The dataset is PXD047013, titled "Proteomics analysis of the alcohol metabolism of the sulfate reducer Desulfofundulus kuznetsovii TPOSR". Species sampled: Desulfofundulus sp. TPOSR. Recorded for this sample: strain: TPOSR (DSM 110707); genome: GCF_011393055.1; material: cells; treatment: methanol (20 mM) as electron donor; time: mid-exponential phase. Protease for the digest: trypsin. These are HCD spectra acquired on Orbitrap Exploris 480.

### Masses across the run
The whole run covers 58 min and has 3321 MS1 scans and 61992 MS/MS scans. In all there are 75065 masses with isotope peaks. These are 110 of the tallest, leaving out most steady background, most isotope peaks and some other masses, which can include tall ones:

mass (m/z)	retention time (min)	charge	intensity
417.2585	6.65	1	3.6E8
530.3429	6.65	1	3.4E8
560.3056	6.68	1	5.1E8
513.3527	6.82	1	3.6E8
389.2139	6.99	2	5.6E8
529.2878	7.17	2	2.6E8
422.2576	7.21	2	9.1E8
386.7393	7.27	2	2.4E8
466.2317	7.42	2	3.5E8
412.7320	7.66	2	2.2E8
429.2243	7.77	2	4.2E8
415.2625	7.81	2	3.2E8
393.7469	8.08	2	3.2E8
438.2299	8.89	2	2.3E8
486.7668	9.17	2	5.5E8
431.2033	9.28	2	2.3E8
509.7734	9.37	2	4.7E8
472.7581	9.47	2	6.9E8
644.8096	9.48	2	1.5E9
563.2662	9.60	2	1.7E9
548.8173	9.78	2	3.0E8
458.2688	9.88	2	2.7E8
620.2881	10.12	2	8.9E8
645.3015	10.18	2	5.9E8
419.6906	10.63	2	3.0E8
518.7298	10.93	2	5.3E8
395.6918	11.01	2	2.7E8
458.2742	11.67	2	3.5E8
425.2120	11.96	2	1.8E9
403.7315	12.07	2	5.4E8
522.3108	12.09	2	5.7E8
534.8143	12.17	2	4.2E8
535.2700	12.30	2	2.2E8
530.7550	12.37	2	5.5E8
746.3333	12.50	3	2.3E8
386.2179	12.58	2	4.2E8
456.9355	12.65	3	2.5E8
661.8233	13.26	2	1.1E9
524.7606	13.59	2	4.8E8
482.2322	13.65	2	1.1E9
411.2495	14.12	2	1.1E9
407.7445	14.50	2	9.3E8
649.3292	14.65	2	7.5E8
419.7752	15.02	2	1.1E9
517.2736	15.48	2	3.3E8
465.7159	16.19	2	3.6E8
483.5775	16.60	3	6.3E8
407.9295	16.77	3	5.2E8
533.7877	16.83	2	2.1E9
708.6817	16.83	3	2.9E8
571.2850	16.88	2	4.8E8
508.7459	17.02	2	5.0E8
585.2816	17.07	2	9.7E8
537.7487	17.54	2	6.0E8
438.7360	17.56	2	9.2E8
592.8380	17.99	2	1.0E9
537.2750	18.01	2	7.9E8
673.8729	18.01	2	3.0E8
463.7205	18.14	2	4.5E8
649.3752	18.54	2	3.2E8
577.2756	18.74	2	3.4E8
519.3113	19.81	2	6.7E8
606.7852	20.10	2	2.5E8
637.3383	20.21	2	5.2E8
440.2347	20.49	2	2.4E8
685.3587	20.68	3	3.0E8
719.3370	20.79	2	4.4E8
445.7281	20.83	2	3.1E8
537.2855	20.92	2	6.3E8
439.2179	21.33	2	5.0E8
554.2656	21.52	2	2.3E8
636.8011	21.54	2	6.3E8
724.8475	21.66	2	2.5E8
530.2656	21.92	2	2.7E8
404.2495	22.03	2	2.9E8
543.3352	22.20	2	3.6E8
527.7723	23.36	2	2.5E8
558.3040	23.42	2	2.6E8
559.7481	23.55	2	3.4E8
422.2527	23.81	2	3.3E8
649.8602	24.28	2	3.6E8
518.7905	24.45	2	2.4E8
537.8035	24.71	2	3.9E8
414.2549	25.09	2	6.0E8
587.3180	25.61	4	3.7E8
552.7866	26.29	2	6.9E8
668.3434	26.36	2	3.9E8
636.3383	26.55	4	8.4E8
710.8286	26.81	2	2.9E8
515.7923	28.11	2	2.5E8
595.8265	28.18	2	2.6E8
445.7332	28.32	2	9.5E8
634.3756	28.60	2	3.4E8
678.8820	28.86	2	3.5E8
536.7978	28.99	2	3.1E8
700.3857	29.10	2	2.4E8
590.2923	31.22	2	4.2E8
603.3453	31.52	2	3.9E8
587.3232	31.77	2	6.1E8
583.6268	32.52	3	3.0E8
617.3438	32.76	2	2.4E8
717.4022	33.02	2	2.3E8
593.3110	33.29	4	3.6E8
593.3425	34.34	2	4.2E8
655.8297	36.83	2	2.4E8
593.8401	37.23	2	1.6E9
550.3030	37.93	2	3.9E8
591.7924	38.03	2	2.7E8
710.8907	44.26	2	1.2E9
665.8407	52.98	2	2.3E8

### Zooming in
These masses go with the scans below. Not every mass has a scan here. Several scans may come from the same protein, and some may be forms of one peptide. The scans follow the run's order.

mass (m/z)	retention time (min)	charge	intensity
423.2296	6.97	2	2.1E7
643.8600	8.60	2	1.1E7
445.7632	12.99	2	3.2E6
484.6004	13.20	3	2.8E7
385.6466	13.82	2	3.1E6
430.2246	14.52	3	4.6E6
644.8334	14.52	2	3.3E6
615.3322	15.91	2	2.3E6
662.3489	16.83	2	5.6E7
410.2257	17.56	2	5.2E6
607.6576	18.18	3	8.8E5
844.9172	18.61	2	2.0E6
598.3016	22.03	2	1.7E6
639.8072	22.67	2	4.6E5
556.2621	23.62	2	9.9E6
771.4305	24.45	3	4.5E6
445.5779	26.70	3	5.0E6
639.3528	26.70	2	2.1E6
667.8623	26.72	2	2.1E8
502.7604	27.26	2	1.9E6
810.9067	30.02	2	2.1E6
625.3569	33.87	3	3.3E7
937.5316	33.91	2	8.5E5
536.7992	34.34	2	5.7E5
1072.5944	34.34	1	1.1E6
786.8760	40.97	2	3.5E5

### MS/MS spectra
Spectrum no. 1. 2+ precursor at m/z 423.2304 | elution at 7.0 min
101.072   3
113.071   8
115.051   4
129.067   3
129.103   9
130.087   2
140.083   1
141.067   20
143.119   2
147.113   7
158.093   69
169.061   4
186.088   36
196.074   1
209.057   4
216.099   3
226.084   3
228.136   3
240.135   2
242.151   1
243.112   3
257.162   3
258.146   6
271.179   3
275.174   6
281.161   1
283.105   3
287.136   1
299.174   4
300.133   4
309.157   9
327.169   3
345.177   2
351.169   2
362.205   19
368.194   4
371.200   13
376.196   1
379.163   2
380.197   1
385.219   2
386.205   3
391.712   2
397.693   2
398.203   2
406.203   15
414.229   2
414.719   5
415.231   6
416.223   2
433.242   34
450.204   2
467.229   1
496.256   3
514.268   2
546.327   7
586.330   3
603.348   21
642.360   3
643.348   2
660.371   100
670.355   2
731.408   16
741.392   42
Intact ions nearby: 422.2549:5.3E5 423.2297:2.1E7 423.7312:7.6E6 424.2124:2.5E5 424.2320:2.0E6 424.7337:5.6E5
Leading candidate: NAGGIASQK
Match confidence: confident, 99%
Interpreted peaks: Imm-Q (101.072), int GG (115.051), int AG (129.067), y1-H2O (129.103), y1-NH3 (130.087), y1 (147.113), a2 (158.093), b2-NH3 (169.061), b2 (186.088), int SQ (216.099), b3-NH3 (226.084), int GGI (228.136), int GIA (242.151), b3 (243.112), y2-H2O (257.162), y2-NH3 (258.146), y2 (275.174), b4-NH3 (283.105), int ASQ (287.136), int AGGI (299.174), b4 (300.133), y3-NH3 (345.177), y3 (362.205), precursor-H2O^2 (414.229), precursor-NH3^2 (414.719), y4-H2O (415.231), y4 (433.242), b6-NH3 (467.229), y5 (546.327), y6 (603.348), y7-H2O (642.360), y7-NH3 (643.348), y7 (660.371), y8 (731.408)

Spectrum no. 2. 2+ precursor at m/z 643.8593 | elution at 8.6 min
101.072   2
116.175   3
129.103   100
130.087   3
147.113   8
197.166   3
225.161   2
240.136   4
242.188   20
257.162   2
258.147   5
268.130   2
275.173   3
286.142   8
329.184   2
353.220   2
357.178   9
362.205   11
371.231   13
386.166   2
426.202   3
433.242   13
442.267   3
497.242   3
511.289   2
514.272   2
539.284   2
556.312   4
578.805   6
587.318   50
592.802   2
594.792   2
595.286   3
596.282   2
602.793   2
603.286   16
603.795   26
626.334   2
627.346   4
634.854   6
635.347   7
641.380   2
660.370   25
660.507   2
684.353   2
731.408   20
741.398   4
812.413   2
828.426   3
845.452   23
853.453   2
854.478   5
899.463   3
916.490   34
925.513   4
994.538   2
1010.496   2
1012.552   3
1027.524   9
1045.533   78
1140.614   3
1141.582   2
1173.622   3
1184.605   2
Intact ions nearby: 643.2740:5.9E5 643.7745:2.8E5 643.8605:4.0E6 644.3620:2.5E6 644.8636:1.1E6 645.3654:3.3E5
Relative to scan 1, this peptide measures about 441.26 Da heavier. The peaks in common include scan 1's y1, y2, y3, y4, y7 and y8. Moved by the same mass: that scan's b2 to 627.346 (b6 here), b4 to 741.398 (b8 here).
Leading candidate: IKEANAGGIASQK
Match confidence: confident, 99%
Interpreted peaks: Imm-Q (101.072), y1-H2O (129.103), y1-NH3 (130.087), y1 (147.113), b2-NH3 (225.161), b2 (242.188), y2-H2O (257.162), y2-NH3 (258.147), y2 (275.173), int KEA (329.184), b3-H2O (353.220), y3 (362.205), b3 (371.231), int EANA (386.166), y4 (433.242), b4 (442.267), b5-NH3 (539.284), b5 (556.312), y12-NH3^2 (578.805), y12^2 (587.318), b6 (627.346), precursor-H2O^2 (634.854), precursor-NH3^2 (635.347), y7 (660.370), y8 (731.408), b8 (741.398), y9-NH3 (828.426), y9 (845.452), b9 (854.478), y10-NH3 (899.463), y10 (916.490), b10 (925.513), b11-H2O (994.538), b11 (1012.552), y11-H2O (1027.524), y11 (1045.533), b12 (1140.614), y12 (1173.622)

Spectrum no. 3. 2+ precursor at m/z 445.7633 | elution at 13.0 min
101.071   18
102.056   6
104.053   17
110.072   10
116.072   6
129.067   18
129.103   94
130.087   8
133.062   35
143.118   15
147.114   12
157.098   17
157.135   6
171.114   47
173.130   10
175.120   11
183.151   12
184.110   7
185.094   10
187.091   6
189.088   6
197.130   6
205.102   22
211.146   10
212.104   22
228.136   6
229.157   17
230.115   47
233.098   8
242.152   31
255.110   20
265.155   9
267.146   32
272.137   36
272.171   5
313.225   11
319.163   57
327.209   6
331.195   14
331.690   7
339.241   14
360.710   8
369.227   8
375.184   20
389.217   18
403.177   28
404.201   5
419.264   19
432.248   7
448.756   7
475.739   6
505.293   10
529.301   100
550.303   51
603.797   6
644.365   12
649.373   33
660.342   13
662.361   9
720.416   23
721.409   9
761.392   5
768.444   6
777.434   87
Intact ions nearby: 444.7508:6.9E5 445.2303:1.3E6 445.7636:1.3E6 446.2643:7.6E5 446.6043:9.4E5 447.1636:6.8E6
Leading candidate: LGAVMGSKK
Match confidence: confident, 99%
Interpreted peaks: Imm-M (104.053), y1-H2O (129.103), y1-NH3 (130.087), a2 (143.118), y1 (147.114), b2 (171.114), int GAV (228.136), b3 (242.152), y5-NH3^2 (267.146), y7^2 (360.710), y8^2 (389.217), int MGSK (404.201), y4 (419.264), y5 (550.303), y6 (649.373), y7 (720.416), y8 (777.434)

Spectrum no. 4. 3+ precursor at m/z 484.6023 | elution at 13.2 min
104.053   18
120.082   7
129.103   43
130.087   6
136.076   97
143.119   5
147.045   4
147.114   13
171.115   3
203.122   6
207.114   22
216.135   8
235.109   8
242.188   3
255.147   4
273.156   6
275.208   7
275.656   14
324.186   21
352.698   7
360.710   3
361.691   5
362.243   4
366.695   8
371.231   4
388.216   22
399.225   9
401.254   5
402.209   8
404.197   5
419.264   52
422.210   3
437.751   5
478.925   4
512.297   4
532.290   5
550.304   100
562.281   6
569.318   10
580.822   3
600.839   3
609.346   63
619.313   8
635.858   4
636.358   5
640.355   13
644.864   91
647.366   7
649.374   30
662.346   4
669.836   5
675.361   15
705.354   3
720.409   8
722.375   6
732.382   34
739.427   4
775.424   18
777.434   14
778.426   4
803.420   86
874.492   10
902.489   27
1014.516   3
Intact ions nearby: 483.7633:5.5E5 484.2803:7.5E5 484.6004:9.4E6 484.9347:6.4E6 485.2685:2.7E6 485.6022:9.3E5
Against scan 3, this peptide measures about 561.27 Da heavier. Recurring here: scan 3's y1, y4, y5, y6, y7, y7^2 and y8. Shifted by that mass: scan 3's b2 to 732.382 (b8 here), b3 to 803.420 (b9 here).
Leading candidate: YAGRGGLGAVMGSKK
Match confidence: confident, 99%
Interpreted peaks: Imm-M (104.053), y1-H2O (129.103), y1-NH3 (130.087), Imm-Y (136.076), int GL-CO (143.119), y1 (147.114), int GL (171.115), a2 (207.114), int SK (216.135), b2 (235.109), int GSK-H2O (255.147), int GSK (273.156), y2 (275.208), y5^2 (275.656), y7^2 (360.710), y3 (362.243), b8^2 (366.695), y4-H2O (401.254), b9^2 (402.209), int MGSK (404.197), y4 (419.264), precursor-NH3^3 (478.925), y5-H2O (532.290), y5 (550.304), b6 (562.281), y13^2 (609.346), y14-H2O^2 (635.858), y14-H2O^2 isotope (636.358), y14^2 (644.864), a7 (647.366), y6 (649.374), b7 (675.361), y7 (720.409), b8 (732.382), a9 (775.424), y8 (777.434), b9 (803.420), a10 (874.492), b10 (902.489)

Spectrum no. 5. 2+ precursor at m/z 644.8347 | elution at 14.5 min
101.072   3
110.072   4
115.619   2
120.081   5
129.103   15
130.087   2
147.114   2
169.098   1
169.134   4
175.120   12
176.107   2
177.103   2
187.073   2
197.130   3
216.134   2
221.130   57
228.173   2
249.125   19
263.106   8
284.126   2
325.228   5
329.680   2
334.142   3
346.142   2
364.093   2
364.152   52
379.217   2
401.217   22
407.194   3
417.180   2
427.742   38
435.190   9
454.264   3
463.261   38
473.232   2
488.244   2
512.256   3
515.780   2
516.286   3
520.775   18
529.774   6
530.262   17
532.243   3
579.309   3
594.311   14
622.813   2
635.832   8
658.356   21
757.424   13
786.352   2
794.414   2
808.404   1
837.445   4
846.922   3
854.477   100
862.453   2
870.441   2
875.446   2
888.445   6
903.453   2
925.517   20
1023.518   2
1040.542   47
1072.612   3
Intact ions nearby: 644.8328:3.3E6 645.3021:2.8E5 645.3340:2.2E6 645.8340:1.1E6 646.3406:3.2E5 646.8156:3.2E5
Leading candidate: TFDAPVKEPER
Match confidence: confident, 99%
Interpreted peaks: Imm-F (120.081), int AP (169.098), int PV-CO (169.134), y1 (175.120), int DA (187.073), int PV (197.130), a2 (221.130), int VK (228.173), b2 (249.125), int FD (263.106), int DAP (284.126), int PVK (325.228), y5^2 (329.680), int FDA (334.142), b3-H2O (346.142), b3 (364.152), y6^2 (379.217), y3 (401.217), a4 (407.194), b4-H2O (417.180), y7^2 (427.742), b4 (435.190), y8^2 (463.261), y9^2 (520.775), y4 (530.262), b5 (532.243), y10^2 (594.311), precursor-H2O^2 (635.832), y5 (658.356), y6 (757.424), y7-NH3 (837.445), y7 (854.477), b8-H2O (870.441), b8 (888.445), y8 (925.517), y9-NH3 (1023.518), y9 (1040.542)

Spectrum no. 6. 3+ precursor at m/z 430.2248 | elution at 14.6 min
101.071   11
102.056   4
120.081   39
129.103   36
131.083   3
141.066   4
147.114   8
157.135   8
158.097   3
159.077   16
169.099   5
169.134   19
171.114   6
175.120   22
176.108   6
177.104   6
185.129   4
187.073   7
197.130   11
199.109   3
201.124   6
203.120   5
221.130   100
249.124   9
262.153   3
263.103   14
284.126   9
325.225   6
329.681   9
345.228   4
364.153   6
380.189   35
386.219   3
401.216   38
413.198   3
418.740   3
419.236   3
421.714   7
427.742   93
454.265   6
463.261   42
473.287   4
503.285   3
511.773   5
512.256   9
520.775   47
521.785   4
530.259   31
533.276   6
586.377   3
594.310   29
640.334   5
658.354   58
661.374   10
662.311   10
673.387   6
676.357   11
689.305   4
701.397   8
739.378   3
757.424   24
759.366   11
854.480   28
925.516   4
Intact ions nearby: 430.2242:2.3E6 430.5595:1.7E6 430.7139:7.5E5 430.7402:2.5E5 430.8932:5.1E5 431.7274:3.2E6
The same neutral mass as scan 5, at another charge and at about the same time. Shared peaks include that scan's y5^2, y6, y7, y7^2, y8, y8^2, y9^2 and y10^2.
Leading candidate: TFDAPVKEPER
Match confidence: confident, 99%
Interpreted peaks: Imm-E (102.056), Imm-F (120.081), int DA-CO (159.077), int AP (169.099), int PV-CO (169.134), y1 (175.120), int DA (187.073), int PV (197.130), a2 (221.130), b2 (249.124), int FD (263.103), int DAP (284.126), int PVK (325.225), y5^2 (329.681), b3 (364.153), y3 (401.216), y7-H2O^2 (418.740), y7^2 (427.742), int PVKE (454.265), y8^2 (463.261), y9-H2O^2 (511.773), y9^2 (520.775), y4 (530.259), y10^2 (594.310), y5 (658.354), y6 (757.424), y7 (854.480), y8 (925.516)

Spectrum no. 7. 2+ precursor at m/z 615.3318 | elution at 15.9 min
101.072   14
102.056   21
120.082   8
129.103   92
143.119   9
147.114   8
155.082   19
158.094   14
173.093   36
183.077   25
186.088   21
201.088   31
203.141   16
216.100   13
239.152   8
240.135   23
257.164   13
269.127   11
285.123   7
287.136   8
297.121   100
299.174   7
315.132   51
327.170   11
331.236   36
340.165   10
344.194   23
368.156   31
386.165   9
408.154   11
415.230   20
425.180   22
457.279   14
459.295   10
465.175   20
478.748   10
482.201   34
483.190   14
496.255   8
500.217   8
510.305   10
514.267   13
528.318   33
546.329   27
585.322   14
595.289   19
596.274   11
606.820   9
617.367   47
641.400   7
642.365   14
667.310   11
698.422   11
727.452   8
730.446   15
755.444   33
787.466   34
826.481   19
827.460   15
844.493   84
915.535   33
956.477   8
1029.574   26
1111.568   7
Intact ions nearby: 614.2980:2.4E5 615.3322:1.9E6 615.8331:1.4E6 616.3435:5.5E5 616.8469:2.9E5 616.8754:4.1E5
Leading candidate: EANAGGIASQKLA
Match confidence: confident, 99%
Interpreted peaks: Imm-Q (101.072), a1 (102.056), int AN-CO (158.094), a2 (173.093), b2-H2O (183.077), int AN (186.088), b2 (201.088), y2 (203.141), int SQ (216.100), int QK (257.164), a3 (287.136), b3-H2O (297.121), int AGGI (299.174), b3 (315.132), y3 (331.236), int SQK (344.194), b4-H2O (368.156), b4 (386.165), int ASQK (415.230), b5-H2O (425.180), int SQKL (457.279), y4 (459.295), b6-H2O (482.201), b6-NH3 (483.190), b6 (500.217), b11^2 (514.267), y5-H2O (528.318), y5 (546.329), b7-H2O (595.289), b7-NH3 (596.274), precursor-NH3^2 (606.820), y6 (617.367), b8-NH3 (667.310), y7 (730.446), y8 (787.466), y9-H2O (826.481), y9-NH3 (827.460), y9 (844.493), y10 (915.535), y11 (1029.574)

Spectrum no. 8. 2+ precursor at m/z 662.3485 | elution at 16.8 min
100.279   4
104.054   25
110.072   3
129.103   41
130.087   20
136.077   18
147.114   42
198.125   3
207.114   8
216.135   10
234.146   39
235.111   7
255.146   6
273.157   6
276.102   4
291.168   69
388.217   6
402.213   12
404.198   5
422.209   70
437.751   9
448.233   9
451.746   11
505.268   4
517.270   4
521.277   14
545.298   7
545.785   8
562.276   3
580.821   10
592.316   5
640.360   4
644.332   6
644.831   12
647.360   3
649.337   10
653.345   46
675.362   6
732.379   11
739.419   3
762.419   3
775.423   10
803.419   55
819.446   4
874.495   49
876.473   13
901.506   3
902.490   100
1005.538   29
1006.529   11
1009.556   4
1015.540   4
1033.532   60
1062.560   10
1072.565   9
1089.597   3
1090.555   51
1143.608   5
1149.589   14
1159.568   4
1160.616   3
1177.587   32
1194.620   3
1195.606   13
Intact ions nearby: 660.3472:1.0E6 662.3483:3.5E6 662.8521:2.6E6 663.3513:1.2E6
Compared with scan 4, this peptide measures about 128.10 Da lighter. Shared peaks include scan 4's b2, b6, b7, b8, b9, b9^2, b10 and y1. Shifted by that mass: that scan's y3 to 234.146 (y2 here), y4 to 291.168 (y3 here), y5 to 422.209 (y4 here), y6 to 521.277 (y5 here), y7 to 592.316 (y6 here).
Leading candidate: YAGRGGLGAVMGSK
Match confidence: confident, 99%
Interpreted peaks: Imm-M (104.054), y1-H2O (129.103), y1-NH3 (130.087), Imm-Y (136.077), y1 (147.114), a2 (207.114), y2-H2O (216.135), y2 (234.146), b2 (235.111), y3-H2O (273.157), int MGS (276.102), y3 (291.168), b9^2 (402.213), y4-H2O (404.198), y4 (422.209), b4 (448.233), b10^2 (451.746), b11^2 (517.270), y5 (521.277), y12^2 (545.298), b12^2 (545.785), b6 (562.276), y13^2 (580.821), y6 (592.316), y7 (649.337), precursor-H2O^2 (653.345), b7 (675.362), b8 (732.379), y8 (762.419), a9 (775.423), b9 (803.419), y9 (819.446), a10 (874.495), y10 (876.473), b10 (902.490), a11 (1005.538), y11-NH3 (1015.540), b11 (1033.532), a12 (1062.560), y12-NH3 (1072.565), y12 (1089.597), b12 (1090.555), y13-NH3 (1143.608), a13 (1149.589), b13-H2O (1159.568), y13 (1160.616), b13 (1177.587)

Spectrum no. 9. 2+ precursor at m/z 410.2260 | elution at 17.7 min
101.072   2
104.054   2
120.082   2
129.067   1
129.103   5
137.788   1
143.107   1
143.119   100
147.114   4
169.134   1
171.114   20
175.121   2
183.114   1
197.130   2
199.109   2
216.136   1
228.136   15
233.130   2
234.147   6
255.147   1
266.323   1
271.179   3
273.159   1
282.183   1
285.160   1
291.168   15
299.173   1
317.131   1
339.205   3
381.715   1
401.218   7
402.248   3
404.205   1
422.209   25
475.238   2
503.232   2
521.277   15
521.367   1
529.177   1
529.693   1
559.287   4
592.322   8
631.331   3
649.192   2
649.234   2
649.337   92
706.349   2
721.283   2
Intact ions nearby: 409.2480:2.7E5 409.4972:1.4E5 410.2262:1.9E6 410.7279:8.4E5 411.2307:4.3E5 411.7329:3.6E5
Against scan 8, the neutral mass is about 504.24 Da lighter. Recurring here: scan 8's y1, y2, y3, y4, y5, y6 and y7. Moved by the same mass: scan 8's b7 to 171.114 (b2 here), b8 to 228.136 (b3 here), b9 to 299.173 (b4 here).
Leading candidate: GLGAVMGSK
Match confidence: confident, 99%
Interpreted peaks: int GA-CO (101.072), Imm-M (104.054), int GA (129.067), y1-H2O (129.103), a2 (143.119), y1 (147.114), b2 (171.114), y2-H2O (216.136), b3 (228.136), y2 (234.147), a4 (271.179), y3-H2O (273.159), y3 (291.168), b4 (299.173), y8^2 (381.715), precursor-H2O^2 (401.218), y4 (422.209), y5 (521.277), y6 (592.322), y7-H2O (631.331), y7 (649.337)

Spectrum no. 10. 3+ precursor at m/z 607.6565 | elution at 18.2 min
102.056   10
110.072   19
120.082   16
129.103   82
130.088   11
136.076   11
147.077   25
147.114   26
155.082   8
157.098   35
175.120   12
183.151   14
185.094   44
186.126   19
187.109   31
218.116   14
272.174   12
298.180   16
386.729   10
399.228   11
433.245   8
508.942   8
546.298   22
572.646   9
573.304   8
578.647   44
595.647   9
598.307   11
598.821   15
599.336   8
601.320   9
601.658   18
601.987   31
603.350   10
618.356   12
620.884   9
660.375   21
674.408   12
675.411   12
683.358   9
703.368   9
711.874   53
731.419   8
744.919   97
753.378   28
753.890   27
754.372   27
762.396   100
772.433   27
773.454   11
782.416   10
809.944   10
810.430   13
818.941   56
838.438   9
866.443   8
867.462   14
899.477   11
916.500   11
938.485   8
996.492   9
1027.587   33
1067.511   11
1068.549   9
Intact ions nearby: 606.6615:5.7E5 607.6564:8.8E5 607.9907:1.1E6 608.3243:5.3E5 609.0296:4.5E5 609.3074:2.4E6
Relative to scan 2, this peptide measures about 534.24 Da heavier. Shared peaks include scan 2's y1, y4, y7, y8 and y10.
Leading candidate: SPLTGGIKEANAGGIASQK with a sodium ion in place of a proton (+21.982 Da) (unlocalised)
Match confidence: probable, 90%
Interpreted peaks: y1-H2O (129.103), y1-NH3 (130.088), y1 (147.114), a2 (157.098), b2 (185.094), b3 (298.180), b4 (399.228), y4 (433.245), y17^3 (546.298), y18^3 (578.647), y12^2 (598.307), precursor-H2O^3 (601.658), precursor-NH3^3 (601.987), y6 (603.350), y7 (660.375), y14^2 (683.358), y15-NH3^2 (703.368), y15^2 (711.874), y8 (731.419), y16-H2O^2 (753.378), y16-NH3^2 (753.890), y16^2 (762.396), y17-H2O^2 (809.944), y17-NH3^2 (810.430), y17^2 (818.941), y18^2 (867.462), y10-NH3 (899.477), y10 (916.500), y11 (1067.511)

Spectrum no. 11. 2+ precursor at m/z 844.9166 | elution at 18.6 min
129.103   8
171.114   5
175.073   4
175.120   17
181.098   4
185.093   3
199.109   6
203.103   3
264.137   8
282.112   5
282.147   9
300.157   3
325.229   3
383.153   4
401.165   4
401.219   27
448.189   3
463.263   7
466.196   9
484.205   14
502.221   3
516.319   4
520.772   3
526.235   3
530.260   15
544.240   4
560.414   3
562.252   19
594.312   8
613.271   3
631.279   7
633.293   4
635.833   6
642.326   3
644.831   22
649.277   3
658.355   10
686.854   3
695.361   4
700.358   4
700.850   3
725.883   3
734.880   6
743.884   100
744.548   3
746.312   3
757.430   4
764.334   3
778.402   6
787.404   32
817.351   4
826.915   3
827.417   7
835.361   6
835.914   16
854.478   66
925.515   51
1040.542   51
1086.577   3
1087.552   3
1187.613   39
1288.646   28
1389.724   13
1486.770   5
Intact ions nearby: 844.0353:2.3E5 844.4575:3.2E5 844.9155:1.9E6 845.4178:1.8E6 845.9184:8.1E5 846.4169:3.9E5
Relative to scan 5, this peptide measures about 400.16 Da heavier. Shared peaks include scan 5's y5, y6, y7, y8, y8^2, y9, y9^2 and y10^2. Shifted by that mass: scan 5's b2 to 649.277 (b6 here), b4 to 835.361 (b8 here).
Leading candidate: DSPTTFDAPVKEPER
Match confidence: confident, 99%
Interpreted peaks: int PT-CO (171.114), a2 (175.073), y1 (175.120), int PT-H2O (181.098), int SP (185.093), int PT (199.109), int TT (203.103), b3-H2O (282.112), int PTT-H2O (282.147), int PTT (300.157), b4-H2O (383.153), b4 (401.165), y3 (401.219), y8^2 (463.263), b5-H2O (484.205), b5 (502.221), y9^2 (520.772), y4 (530.260), int PTTFD (562.252), y10^2 (594.312), b6-H2O (631.279), int PTTFDA (633.293), y11-H2O^2 (635.833), y11^2 (644.831), b6 (649.277), y5 (658.355), y12-NH3^2 (686.854), y12^2 (695.361), y13-H2O^2 (734.880), y13^2 (743.884), b7-H2O (746.312), y6 (757.430), y14-H2O^2 (778.402), y14^2 (787.404), b8-H2O (817.351), b8 (835.361), precursor-H2O^2 (835.914), y7 (854.478), y8 (925.515), y9 (1040.542), y10 (1187.613), y11 (1288.646), y12 (1389.724), y13 (1486.770)

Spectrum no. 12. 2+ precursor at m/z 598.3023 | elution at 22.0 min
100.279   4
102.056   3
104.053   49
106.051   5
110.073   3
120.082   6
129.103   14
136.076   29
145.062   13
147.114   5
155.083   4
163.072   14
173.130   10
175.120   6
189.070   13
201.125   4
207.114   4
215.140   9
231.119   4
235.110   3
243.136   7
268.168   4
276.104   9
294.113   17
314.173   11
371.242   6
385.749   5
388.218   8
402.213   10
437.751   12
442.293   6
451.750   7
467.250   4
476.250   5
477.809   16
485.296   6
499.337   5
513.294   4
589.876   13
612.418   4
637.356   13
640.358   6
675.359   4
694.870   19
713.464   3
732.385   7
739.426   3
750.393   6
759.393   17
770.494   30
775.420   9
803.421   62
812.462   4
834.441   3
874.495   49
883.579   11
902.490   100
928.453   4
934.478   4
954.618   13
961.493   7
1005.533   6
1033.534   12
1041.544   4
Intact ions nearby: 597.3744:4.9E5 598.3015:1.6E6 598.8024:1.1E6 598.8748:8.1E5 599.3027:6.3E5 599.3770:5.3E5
Compared with scan 8, this peptide measures about 128.09 Da lighter. The peaks in common include scan 8's b2, b7, b8, b9, b9^2, b10, b10^2 and b11. Moved by the same mass: that scan's y2 to 106.051 (y1 here), y3 to 163.072 (y2 here), y4 to 294.113 (y3 here), y12 to 961.493 (y11 here).
Leading candidate: YAGRGGLGAVMGS
Match confidence: confident, 99%
Interpreted peaks: Imm-M (104.053), y1 (106.051), Imm-Y (136.076), y2-H2O (145.062), y2 (163.072), int MG (189.070), a2 (207.114), int VM (231.119), b2 (235.110), y3-H2O (276.104), y3 (294.113), b9^2 (402.213), b10^2 (451.750), b7 (675.359), b8 (732.385), b9 (803.421), a10 (874.495), b10 (902.490), y11 (961.493), a11 (1005.533), b11 (1033.534)

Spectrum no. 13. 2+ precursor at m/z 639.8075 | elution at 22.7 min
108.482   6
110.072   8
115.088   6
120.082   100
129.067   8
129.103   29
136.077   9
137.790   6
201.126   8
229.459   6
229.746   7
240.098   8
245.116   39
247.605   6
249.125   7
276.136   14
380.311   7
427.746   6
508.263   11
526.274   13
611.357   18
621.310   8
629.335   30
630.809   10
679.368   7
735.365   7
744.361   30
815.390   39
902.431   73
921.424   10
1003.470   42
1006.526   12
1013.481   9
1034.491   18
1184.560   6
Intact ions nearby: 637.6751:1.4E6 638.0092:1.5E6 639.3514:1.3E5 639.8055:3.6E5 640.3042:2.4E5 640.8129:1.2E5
Leading candidate: AGFTSADDRLPE
Match confidence: confident, 99%
Interpreted peaks: Imm-F (120.082), b2 (129.067), y2 (245.116), int FT (249.125), b3 (276.136), y5 (629.335), precursor-H2O^2 (630.809), y6 (744.361), y7 (815.390), y8 (902.431), b9 (921.424), y9 (1003.470), b10 (1034.491)

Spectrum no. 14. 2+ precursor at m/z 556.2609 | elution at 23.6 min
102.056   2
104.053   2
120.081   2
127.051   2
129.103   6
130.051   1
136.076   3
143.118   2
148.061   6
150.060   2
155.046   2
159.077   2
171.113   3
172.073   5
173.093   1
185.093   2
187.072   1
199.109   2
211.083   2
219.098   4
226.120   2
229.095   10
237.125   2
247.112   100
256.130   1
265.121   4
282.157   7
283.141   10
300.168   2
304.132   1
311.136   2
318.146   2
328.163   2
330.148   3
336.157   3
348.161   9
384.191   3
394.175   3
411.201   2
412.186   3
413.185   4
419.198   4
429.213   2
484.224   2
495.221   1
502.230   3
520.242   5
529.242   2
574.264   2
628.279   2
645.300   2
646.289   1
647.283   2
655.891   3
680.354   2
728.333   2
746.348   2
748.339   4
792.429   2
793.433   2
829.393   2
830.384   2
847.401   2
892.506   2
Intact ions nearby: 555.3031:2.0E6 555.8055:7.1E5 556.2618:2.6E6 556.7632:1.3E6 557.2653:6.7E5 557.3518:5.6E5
Leading candidate: GNGVTYATTPM
Match confidence: confident, 99%
Interpreted peaks: Imm-M (104.053), Imm-Y (136.076), y1 (150.060), b2-NH3 (155.046), int TP-CO (171.113), b2 (172.073), int AT (173.093), int TP (199.109), b3-H2O (211.083), b3 (229.095), int TY-CO (237.125), y2 (247.112), int TY (265.121), a4 (300.168), b4-NH3 (311.136), int TYA-H2O (318.146), b4 (328.163), y3-H2O (330.148), int TYA (336.157), y3 (348.161), b5-H2O (411.201), b5-NH3 (412.186), b5 (429.213), y5 (520.242), b6-H2O (574.264), b7-H2O (645.300), b7-NH3 (646.289), b8-H2O (746.348), b9-H2O (847.401)

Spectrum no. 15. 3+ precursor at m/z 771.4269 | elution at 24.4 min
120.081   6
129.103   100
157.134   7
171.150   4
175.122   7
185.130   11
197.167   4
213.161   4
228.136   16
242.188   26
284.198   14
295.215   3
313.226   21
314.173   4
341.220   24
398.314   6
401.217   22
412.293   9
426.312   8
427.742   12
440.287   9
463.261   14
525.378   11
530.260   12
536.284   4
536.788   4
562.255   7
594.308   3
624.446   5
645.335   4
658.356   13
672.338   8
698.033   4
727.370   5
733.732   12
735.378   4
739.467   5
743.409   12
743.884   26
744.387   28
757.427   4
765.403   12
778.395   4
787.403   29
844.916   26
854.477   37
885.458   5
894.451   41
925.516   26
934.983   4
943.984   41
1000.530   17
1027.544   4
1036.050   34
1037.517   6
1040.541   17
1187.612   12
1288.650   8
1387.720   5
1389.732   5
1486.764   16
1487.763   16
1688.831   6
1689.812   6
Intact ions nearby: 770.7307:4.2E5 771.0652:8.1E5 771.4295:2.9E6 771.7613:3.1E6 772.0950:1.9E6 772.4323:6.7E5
Relative to scan 11, this peptide measures about 623.44 Da heavier. Shared peaks include that scan's y8^2, y9, y10, y10^2, y11, y13, y13^2 and y14^2.
Leading candidate: IKAIVVDSPTTFDAPVKEPER
Match confidence: confident, 99%
Interpreted peaks: Imm-F (120.081), int AI-CO (157.134), y1 (175.122), int AI (185.130), int IV (213.161), b2 (242.188), int AIV (284.198), b3-H2O (295.215), b3 (313.226), int VVD (314.173), a4 (398.314), y3 (401.217), int KAIV (412.293), b4 (426.312), y7^2 (427.742), y8^2 (463.261), b5 (525.378), y4 (530.260), int PTTFD (562.255), y10^2 (594.308), b6 (624.446), y5 (658.356), y20^3 (733.732), y13-NH3^2 (735.378), y13^2 (743.884), y13^2 isotope (744.387), y6 (757.427), y14-H2O^2 (778.395), y14^2 (787.403), y15^2 (844.916), y7 (854.477), y16^2 (894.451), y8 (925.516), y17-H2O^2 (934.983), y17^2 (943.984), y18^2 (1000.530), y19^2 (1036.050), y9 (1040.541), y10 (1187.612), y11 (1288.650), y13 (1486.764), y13 isotope (1487.763), y15 (1688.831)

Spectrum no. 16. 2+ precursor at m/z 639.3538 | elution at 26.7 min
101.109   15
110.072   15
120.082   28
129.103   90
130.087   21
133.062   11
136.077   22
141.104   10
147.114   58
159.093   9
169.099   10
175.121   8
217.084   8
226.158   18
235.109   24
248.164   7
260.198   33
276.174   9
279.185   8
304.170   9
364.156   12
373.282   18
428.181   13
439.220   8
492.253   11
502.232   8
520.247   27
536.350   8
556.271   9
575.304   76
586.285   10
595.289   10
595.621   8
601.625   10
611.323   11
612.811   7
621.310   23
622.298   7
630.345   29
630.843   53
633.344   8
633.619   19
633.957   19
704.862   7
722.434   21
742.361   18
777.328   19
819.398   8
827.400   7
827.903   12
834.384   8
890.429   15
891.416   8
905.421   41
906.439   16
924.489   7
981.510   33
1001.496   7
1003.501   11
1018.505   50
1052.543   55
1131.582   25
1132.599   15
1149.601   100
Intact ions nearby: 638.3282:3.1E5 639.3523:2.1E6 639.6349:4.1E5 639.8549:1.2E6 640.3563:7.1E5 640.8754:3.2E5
Leading candidate: KPAGSDWYLLK
Match confidence: confident, 99%
Interpreted peaks: a1 (101.109), y1-H2O (129.103), y1-NH3 (130.087), Imm-Y (136.077), int PA-CO (141.104), y1 (147.114), Imm-W (159.093), int PA (169.099), b2 (226.158), y2 (260.198), b3-H2O (279.185), y3 (373.282), int PAGSD (428.181), y4 (536.350), b6 (556.271), y10^2 (575.304), precursor-H2O^2 (630.345), precursor-NH3^2 (630.843), y5 (722.434), b7 (742.361), b8 (905.421), y7 (924.489), y8 (981.510), b9 (1018.505), y9 (1052.543), b10 (1131.582), y10 (1149.601)

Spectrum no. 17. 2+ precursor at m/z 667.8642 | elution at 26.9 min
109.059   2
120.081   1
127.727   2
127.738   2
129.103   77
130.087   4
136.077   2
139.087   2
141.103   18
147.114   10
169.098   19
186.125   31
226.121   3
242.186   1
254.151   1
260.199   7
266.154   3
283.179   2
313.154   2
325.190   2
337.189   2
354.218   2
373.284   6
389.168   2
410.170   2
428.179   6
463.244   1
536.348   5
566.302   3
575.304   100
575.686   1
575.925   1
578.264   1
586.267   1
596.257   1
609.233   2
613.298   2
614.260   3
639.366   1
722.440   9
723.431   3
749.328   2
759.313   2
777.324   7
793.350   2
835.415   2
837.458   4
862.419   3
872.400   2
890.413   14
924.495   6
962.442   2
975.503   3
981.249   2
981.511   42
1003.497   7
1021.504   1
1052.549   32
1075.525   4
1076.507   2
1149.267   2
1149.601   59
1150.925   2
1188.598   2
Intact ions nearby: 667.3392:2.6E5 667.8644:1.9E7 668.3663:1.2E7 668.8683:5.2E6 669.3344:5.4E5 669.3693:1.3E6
Relative to scan 16, this peptide measures about 57.02 Da heavier. The two peak together, so the shorter may have broken off the longer in the ion source. Shared peaks include that scan's y2, y3, y4, y7, y8, y9, y10 and y10^2. Shifted by that mass: that scan's b2 to 283.179 (b3 here), b6 to 613.298 (b7 here), b8 to 962.442 (b9 here), b9 to 1075.525 (b10 here).
Leading candidate: GKPAGSDWYLLK
Match confidence: confident, 99%
Interpreted peaks: y1-H2O (129.103), y1-NH3 (130.087), Imm-Y (136.077), y1 (147.114), b2-NH3 (169.098), b2 (186.125), int PAG (226.121), y2-H2O (242.186), y2 (260.199), b3-NH3 (266.154), b3 (283.179), int PAGS (313.154), b4-NH3 (337.189), b4 (354.218), y3 (373.284), int PAGSD (428.179), y4 (536.348), y10-H2O^2 (566.302), y10^2 (575.304), int DWYL (578.264), b7 (613.298), int PAGSDW (614.260), y6 (837.458), y7 (924.495), b9 (962.442), y8 (981.511), y9 (1052.549), b10 (1075.525), y10 (1149.601)

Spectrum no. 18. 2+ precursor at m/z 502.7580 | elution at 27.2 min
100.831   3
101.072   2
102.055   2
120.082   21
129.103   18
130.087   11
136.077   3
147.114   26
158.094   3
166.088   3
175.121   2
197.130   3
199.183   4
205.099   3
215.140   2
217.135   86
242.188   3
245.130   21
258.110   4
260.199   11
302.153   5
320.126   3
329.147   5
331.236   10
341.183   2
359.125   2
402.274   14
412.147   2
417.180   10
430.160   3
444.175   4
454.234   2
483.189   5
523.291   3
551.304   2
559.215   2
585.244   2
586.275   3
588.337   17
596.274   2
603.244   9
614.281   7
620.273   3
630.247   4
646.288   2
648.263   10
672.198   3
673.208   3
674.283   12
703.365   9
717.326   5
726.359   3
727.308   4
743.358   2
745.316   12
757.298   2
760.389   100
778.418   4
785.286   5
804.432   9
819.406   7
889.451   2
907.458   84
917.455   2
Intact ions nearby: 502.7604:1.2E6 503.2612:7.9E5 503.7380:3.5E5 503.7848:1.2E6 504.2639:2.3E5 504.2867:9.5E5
Leading candidate: PFGDGEAAIK
Match confidence: confident, 99%
Interpreted peaks: Imm-E (102.055), Imm-F (120.082), y1-H2O (129.103), y1-NH3 (130.087), y1 (147.114), int FG (205.099), a2 (217.135), y2-H2O (242.188), b2 (245.130), int GEA (258.110), y2 (260.199), b3 (302.153), int FGD (320.126), int GEAA (329.147), y3 (331.236), int GDGE (359.125), y4 (402.274), b4 (417.180), y9^2 (454.234), y6 (588.337), b6 (603.244), a7 (646.288), b7 (674.283), y7 (703.365), a8 (717.326), b8-H2O (727.308), y8-NH3 (743.358), b8 (745.316), y8 (760.389), y9-H2O (889.451), y9 (907.458)

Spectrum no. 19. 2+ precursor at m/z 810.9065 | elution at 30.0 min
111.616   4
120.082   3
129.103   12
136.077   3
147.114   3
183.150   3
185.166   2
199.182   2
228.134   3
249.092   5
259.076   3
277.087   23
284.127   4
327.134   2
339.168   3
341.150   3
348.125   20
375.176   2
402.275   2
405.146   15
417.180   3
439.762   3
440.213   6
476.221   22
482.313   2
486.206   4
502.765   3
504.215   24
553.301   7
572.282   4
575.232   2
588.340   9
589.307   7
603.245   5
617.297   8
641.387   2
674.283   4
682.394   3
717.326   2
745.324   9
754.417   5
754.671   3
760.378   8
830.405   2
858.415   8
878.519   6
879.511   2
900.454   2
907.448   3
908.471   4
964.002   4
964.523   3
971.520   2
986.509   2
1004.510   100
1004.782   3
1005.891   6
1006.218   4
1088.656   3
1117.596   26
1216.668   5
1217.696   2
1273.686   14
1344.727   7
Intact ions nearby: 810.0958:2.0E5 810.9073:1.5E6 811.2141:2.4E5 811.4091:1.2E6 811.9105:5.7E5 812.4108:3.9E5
Compared with scan 18, the neutral mass is about 616.30 Da heavier. The peaks in common include that scan's y1, y4, y6 and y9.
Leading candidate: M[Oxidation]EAGVIPFGDGEAAIK
Match confidence: confident, 99%
Interpreted peaks: Imm-F (120.082), y1-H2O (129.103), y1 (147.114), int AGV (228.134), a2 (249.092), b2-H2O (259.076), b2 (277.087), b3-CH4SO (284.127), b4-CH4SO (341.150), b3 (348.125), y4 (402.275), b4 (405.146), int PFGD (417.180), b5-CH4SO (440.213), a5 (476.221), b5-H2O (486.206), y10^2 (502.765), b5 (504.215), b6-CH4SO (553.301), y6 (588.340), a6 (589.307), int PFGDGE (603.245), b6 (617.297), y9 (907.448), y10-H2O (986.509), y10 (1004.510), y11 (1117.596), y12 (1216.668), y13 (1273.686), y14 (1344.727)

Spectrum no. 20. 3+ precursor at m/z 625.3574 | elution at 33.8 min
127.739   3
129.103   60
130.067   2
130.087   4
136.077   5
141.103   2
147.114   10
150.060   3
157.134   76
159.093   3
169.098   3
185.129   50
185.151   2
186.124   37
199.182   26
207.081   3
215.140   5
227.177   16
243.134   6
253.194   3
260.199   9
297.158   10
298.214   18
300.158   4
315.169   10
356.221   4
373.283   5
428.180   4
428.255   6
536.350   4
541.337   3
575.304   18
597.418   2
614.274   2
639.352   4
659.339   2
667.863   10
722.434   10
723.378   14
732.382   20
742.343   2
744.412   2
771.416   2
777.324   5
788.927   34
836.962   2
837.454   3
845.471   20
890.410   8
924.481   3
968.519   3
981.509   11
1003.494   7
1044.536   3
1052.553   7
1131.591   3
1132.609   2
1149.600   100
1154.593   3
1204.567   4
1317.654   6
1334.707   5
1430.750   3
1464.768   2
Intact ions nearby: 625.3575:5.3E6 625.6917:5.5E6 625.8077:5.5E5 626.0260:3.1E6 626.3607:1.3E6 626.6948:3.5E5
Relative to scan 17, the neutral mass is about 539.34 Da heavier. Recurring here: scan 17's y3, y4, y6, y7, y8, y9, y10 and y10^2.
Leading candidate: AIILEGKPAGSDWYLLK
Match confidence: confident, 99%
Interpreted peaks: y1-H2O (129.103), y1-NH3 (130.087), Imm-Y (136.077), int PA-CO (141.103), y1 (147.114), a2 (157.134), Imm-W (159.093), int PA (169.098), b2 (185.129), int GK (186.124), int II-CO (199.182), int LE-CO (215.140), int II (227.177), int LE (243.134), y2 (260.199), int EGK-H2O (297.158), b3 (298.214), int LEG (300.158), int EGK (315.169), int ILE (356.221), y3 (373.283), int PAGSD (428.180), int LEGK (428.255), y4 (536.350), y10^2 (575.304), y11^2 (639.352), y12^2 (667.863), y5 (722.434), y13-H2O^2 (723.378), y13^2 (732.382), y14^2 (788.927), y15-NH3^2 (836.962), y6 (837.454), y15^2 (845.471), y7 (924.481), y8 (981.509), y9 (1052.553), y10-H2O (1131.591), y10 (1149.600), y12 (1334.707)

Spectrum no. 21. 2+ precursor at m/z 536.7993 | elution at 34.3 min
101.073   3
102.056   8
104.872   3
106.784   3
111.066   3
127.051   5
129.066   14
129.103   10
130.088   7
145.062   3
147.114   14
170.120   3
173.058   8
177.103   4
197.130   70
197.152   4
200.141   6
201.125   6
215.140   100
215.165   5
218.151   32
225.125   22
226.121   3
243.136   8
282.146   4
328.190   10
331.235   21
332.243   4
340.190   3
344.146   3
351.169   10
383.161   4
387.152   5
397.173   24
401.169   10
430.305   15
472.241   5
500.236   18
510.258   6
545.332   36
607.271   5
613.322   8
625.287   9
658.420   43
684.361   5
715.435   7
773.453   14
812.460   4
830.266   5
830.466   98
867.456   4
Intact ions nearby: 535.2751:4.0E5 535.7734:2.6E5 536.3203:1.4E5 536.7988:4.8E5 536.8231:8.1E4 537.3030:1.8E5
Leading candidate: EIGDLDVIAK
Match confidence: confident, 99%
Interpreted peaks: a1 (102.056), y1-H2O (129.103), y1-NH3 (130.088), int GD-CO (145.062), y1 (147.114), int GD (173.058), y2-H2O (200.141), y2-NH3 (201.125), a2 (215.140), y2 (218.151), b2-H2O (225.125), b2 (243.136), b3-H2O (282.146), int LDV (328.190), y3 (331.235), int DLD (344.146), b4-H2O (397.173), int GDLD (401.169), y4 (430.305), b5-H2O (510.258), y5 (545.332), b6-H2O (625.287), y6 (658.420), y7 (773.453), y8-H2O (812.460), y8 (830.466)

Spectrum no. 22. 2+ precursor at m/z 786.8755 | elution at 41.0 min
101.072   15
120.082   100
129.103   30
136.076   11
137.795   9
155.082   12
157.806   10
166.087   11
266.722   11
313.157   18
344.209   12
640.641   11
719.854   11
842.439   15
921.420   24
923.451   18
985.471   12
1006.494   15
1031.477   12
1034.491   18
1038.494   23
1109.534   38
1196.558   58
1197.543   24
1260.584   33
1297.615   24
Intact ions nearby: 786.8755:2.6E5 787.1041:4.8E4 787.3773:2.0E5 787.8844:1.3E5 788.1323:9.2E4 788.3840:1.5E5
Relative to scan 13, this peptide measures about 294.14 Da heavier. The peaks in common include scan 13's b9 and b10. Moved by the same mass: that scan's y5 to 923.451 (y7 here), y6 to 1038.494 (y8 here), y7 to 1109.534 (y9 here), y8 to 1196.558 (y10 here), y9 to 1297.615 (y11 here).
Leading candidate: AGFTSADDRLPEFF
Match confidence: confident, 99%
Interpreted peaks: a2 (101.072), Imm-F (120.082), y1 (166.087), y2 (313.157), b9 (921.420), y7 (923.451), a10 (1006.494), b10 (1034.491), y8 (1038.494), y9 (1109.534), y10 (1196.558), b12 (1260.584), y11 (1297.615)

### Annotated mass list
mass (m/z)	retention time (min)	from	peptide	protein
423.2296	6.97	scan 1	NAGGIASQK	Aldehyde:ferredoxin oxidoreductase (A0A1M6EA57)
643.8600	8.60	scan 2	IKEANAGGIASQK	Aldehyde:ferredoxin oxidoreductase (A0A1M6EA57)
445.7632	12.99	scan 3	LGAVMGSKK	Aldehyde:ferredoxin oxidoreductase (A0A1M6EA57)
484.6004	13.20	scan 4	YAGRGGLGAVMGSKK	Aldehyde:ferredoxin oxidoreductase (A0A1M6EA57)
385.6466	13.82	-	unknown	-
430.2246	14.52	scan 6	TFDAPVKEPER	Aldehyde:ferredoxin oxidoreductase (A0A1M6EA57)
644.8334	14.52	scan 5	TFDAPVKEPER	Aldehyde:ferredoxin oxidoreductase (A0A1M6EA57)
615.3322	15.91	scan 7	EANAGGIASQKLA	Aldehyde:ferredoxin oxidoreductase (A0A1M6EA57)
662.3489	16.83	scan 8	YAGRGGLGAVMGSK	Aldehyde:ferredoxin oxidoreductase (A0A1M6EA57)
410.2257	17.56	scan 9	GLGAVMGSK	Aldehyde:ferredoxin oxidoreductase (A0A1M6EA57)
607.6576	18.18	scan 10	SPLTGGIKEANAGGIASQK plus a sodium ion in place of a proton (+21.982 Da), site not determined	Aldehyde:ferredoxin oxidoreductase (A0A1M6EA57)
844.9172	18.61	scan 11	DSPTTFDAPVKEPER	Aldehyde:ferredoxin oxidoreductase (A0A1M6EA57)
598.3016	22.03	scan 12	YAGRGGLGAVMGS	Aldehyde:ferredoxin oxidoreductase (A0A1M6EA57)
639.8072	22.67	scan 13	AGFTSADDRLPE	Aldehyde:ferredoxin oxidoreductase (A0A1M6EA57)
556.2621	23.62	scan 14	GNGVTYATTPM	Aldehyde:ferredoxin oxidoreductase (A0A1M6EA57)
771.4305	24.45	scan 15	IKAIVVDSPTTFDAPVKEPER	Aldehyde:ferredoxin oxidoreductase (A0A1M6EA57)
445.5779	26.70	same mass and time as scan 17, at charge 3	GKPAGSDWYLLK	Aldehyde:ferredoxin oxidoreductase (A0A1M6EA57)
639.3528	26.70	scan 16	KPAGSDWYLLK	Aldehyde:ferredoxin oxidoreductase (A0A1M6EA57)
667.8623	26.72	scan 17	GKPAGSDWYLLK	Aldehyde:ferredoxin oxidoreductase (A0A1M6EA57)
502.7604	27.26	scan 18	PFGDGEAAIK	Aldehyde:ferredoxin oxidoreductase (A0A1M6EA57)
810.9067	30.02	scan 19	M[Oxidation]EAGVIPFGDGEAAIK	Aldehyde:ferredoxin oxidoreductase (A0A1M6EA57)
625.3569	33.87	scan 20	AIILEGKPAGSDWYLLK	Aldehyde:ferredoxin oxidoreductase (A0A1M6EA57)
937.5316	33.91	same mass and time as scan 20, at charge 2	AIILEGKPAGSDWYLLK	Aldehyde:ferredoxin oxidoreductase (A0A1M6EA57)
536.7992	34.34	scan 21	EIGDLDVIAK	Aldehyde:ferredoxin oxidoreductase (A0A1M6EA57)
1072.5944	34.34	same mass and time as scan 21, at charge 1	EIGDLDVIAK	Aldehyde:ferredoxin oxidoreductase (A0A1M6EA57)
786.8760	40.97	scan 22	AGFTSADDRLPEFF	Aldehyde:ferredoxin oxidoreductase (A0A1M6EA57)

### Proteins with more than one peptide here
- Scans 1, 2, 3, 4, 5, 6, 7, 8, 9, 10, 11, 12, 13, 14, 15, 16, 17, 18, 19, 20, 21 and 22: 21 peptides of Aldehyde:ferredoxin oxidoreductase (SAMN02745219_01163, A0A1M6EA57, Desulfofundulus thermosubterraneus). These scans cover residues 78-98, 104-120, 184-219, 331-340, 363-378, 427-437 and 538-551 of its 576 residues.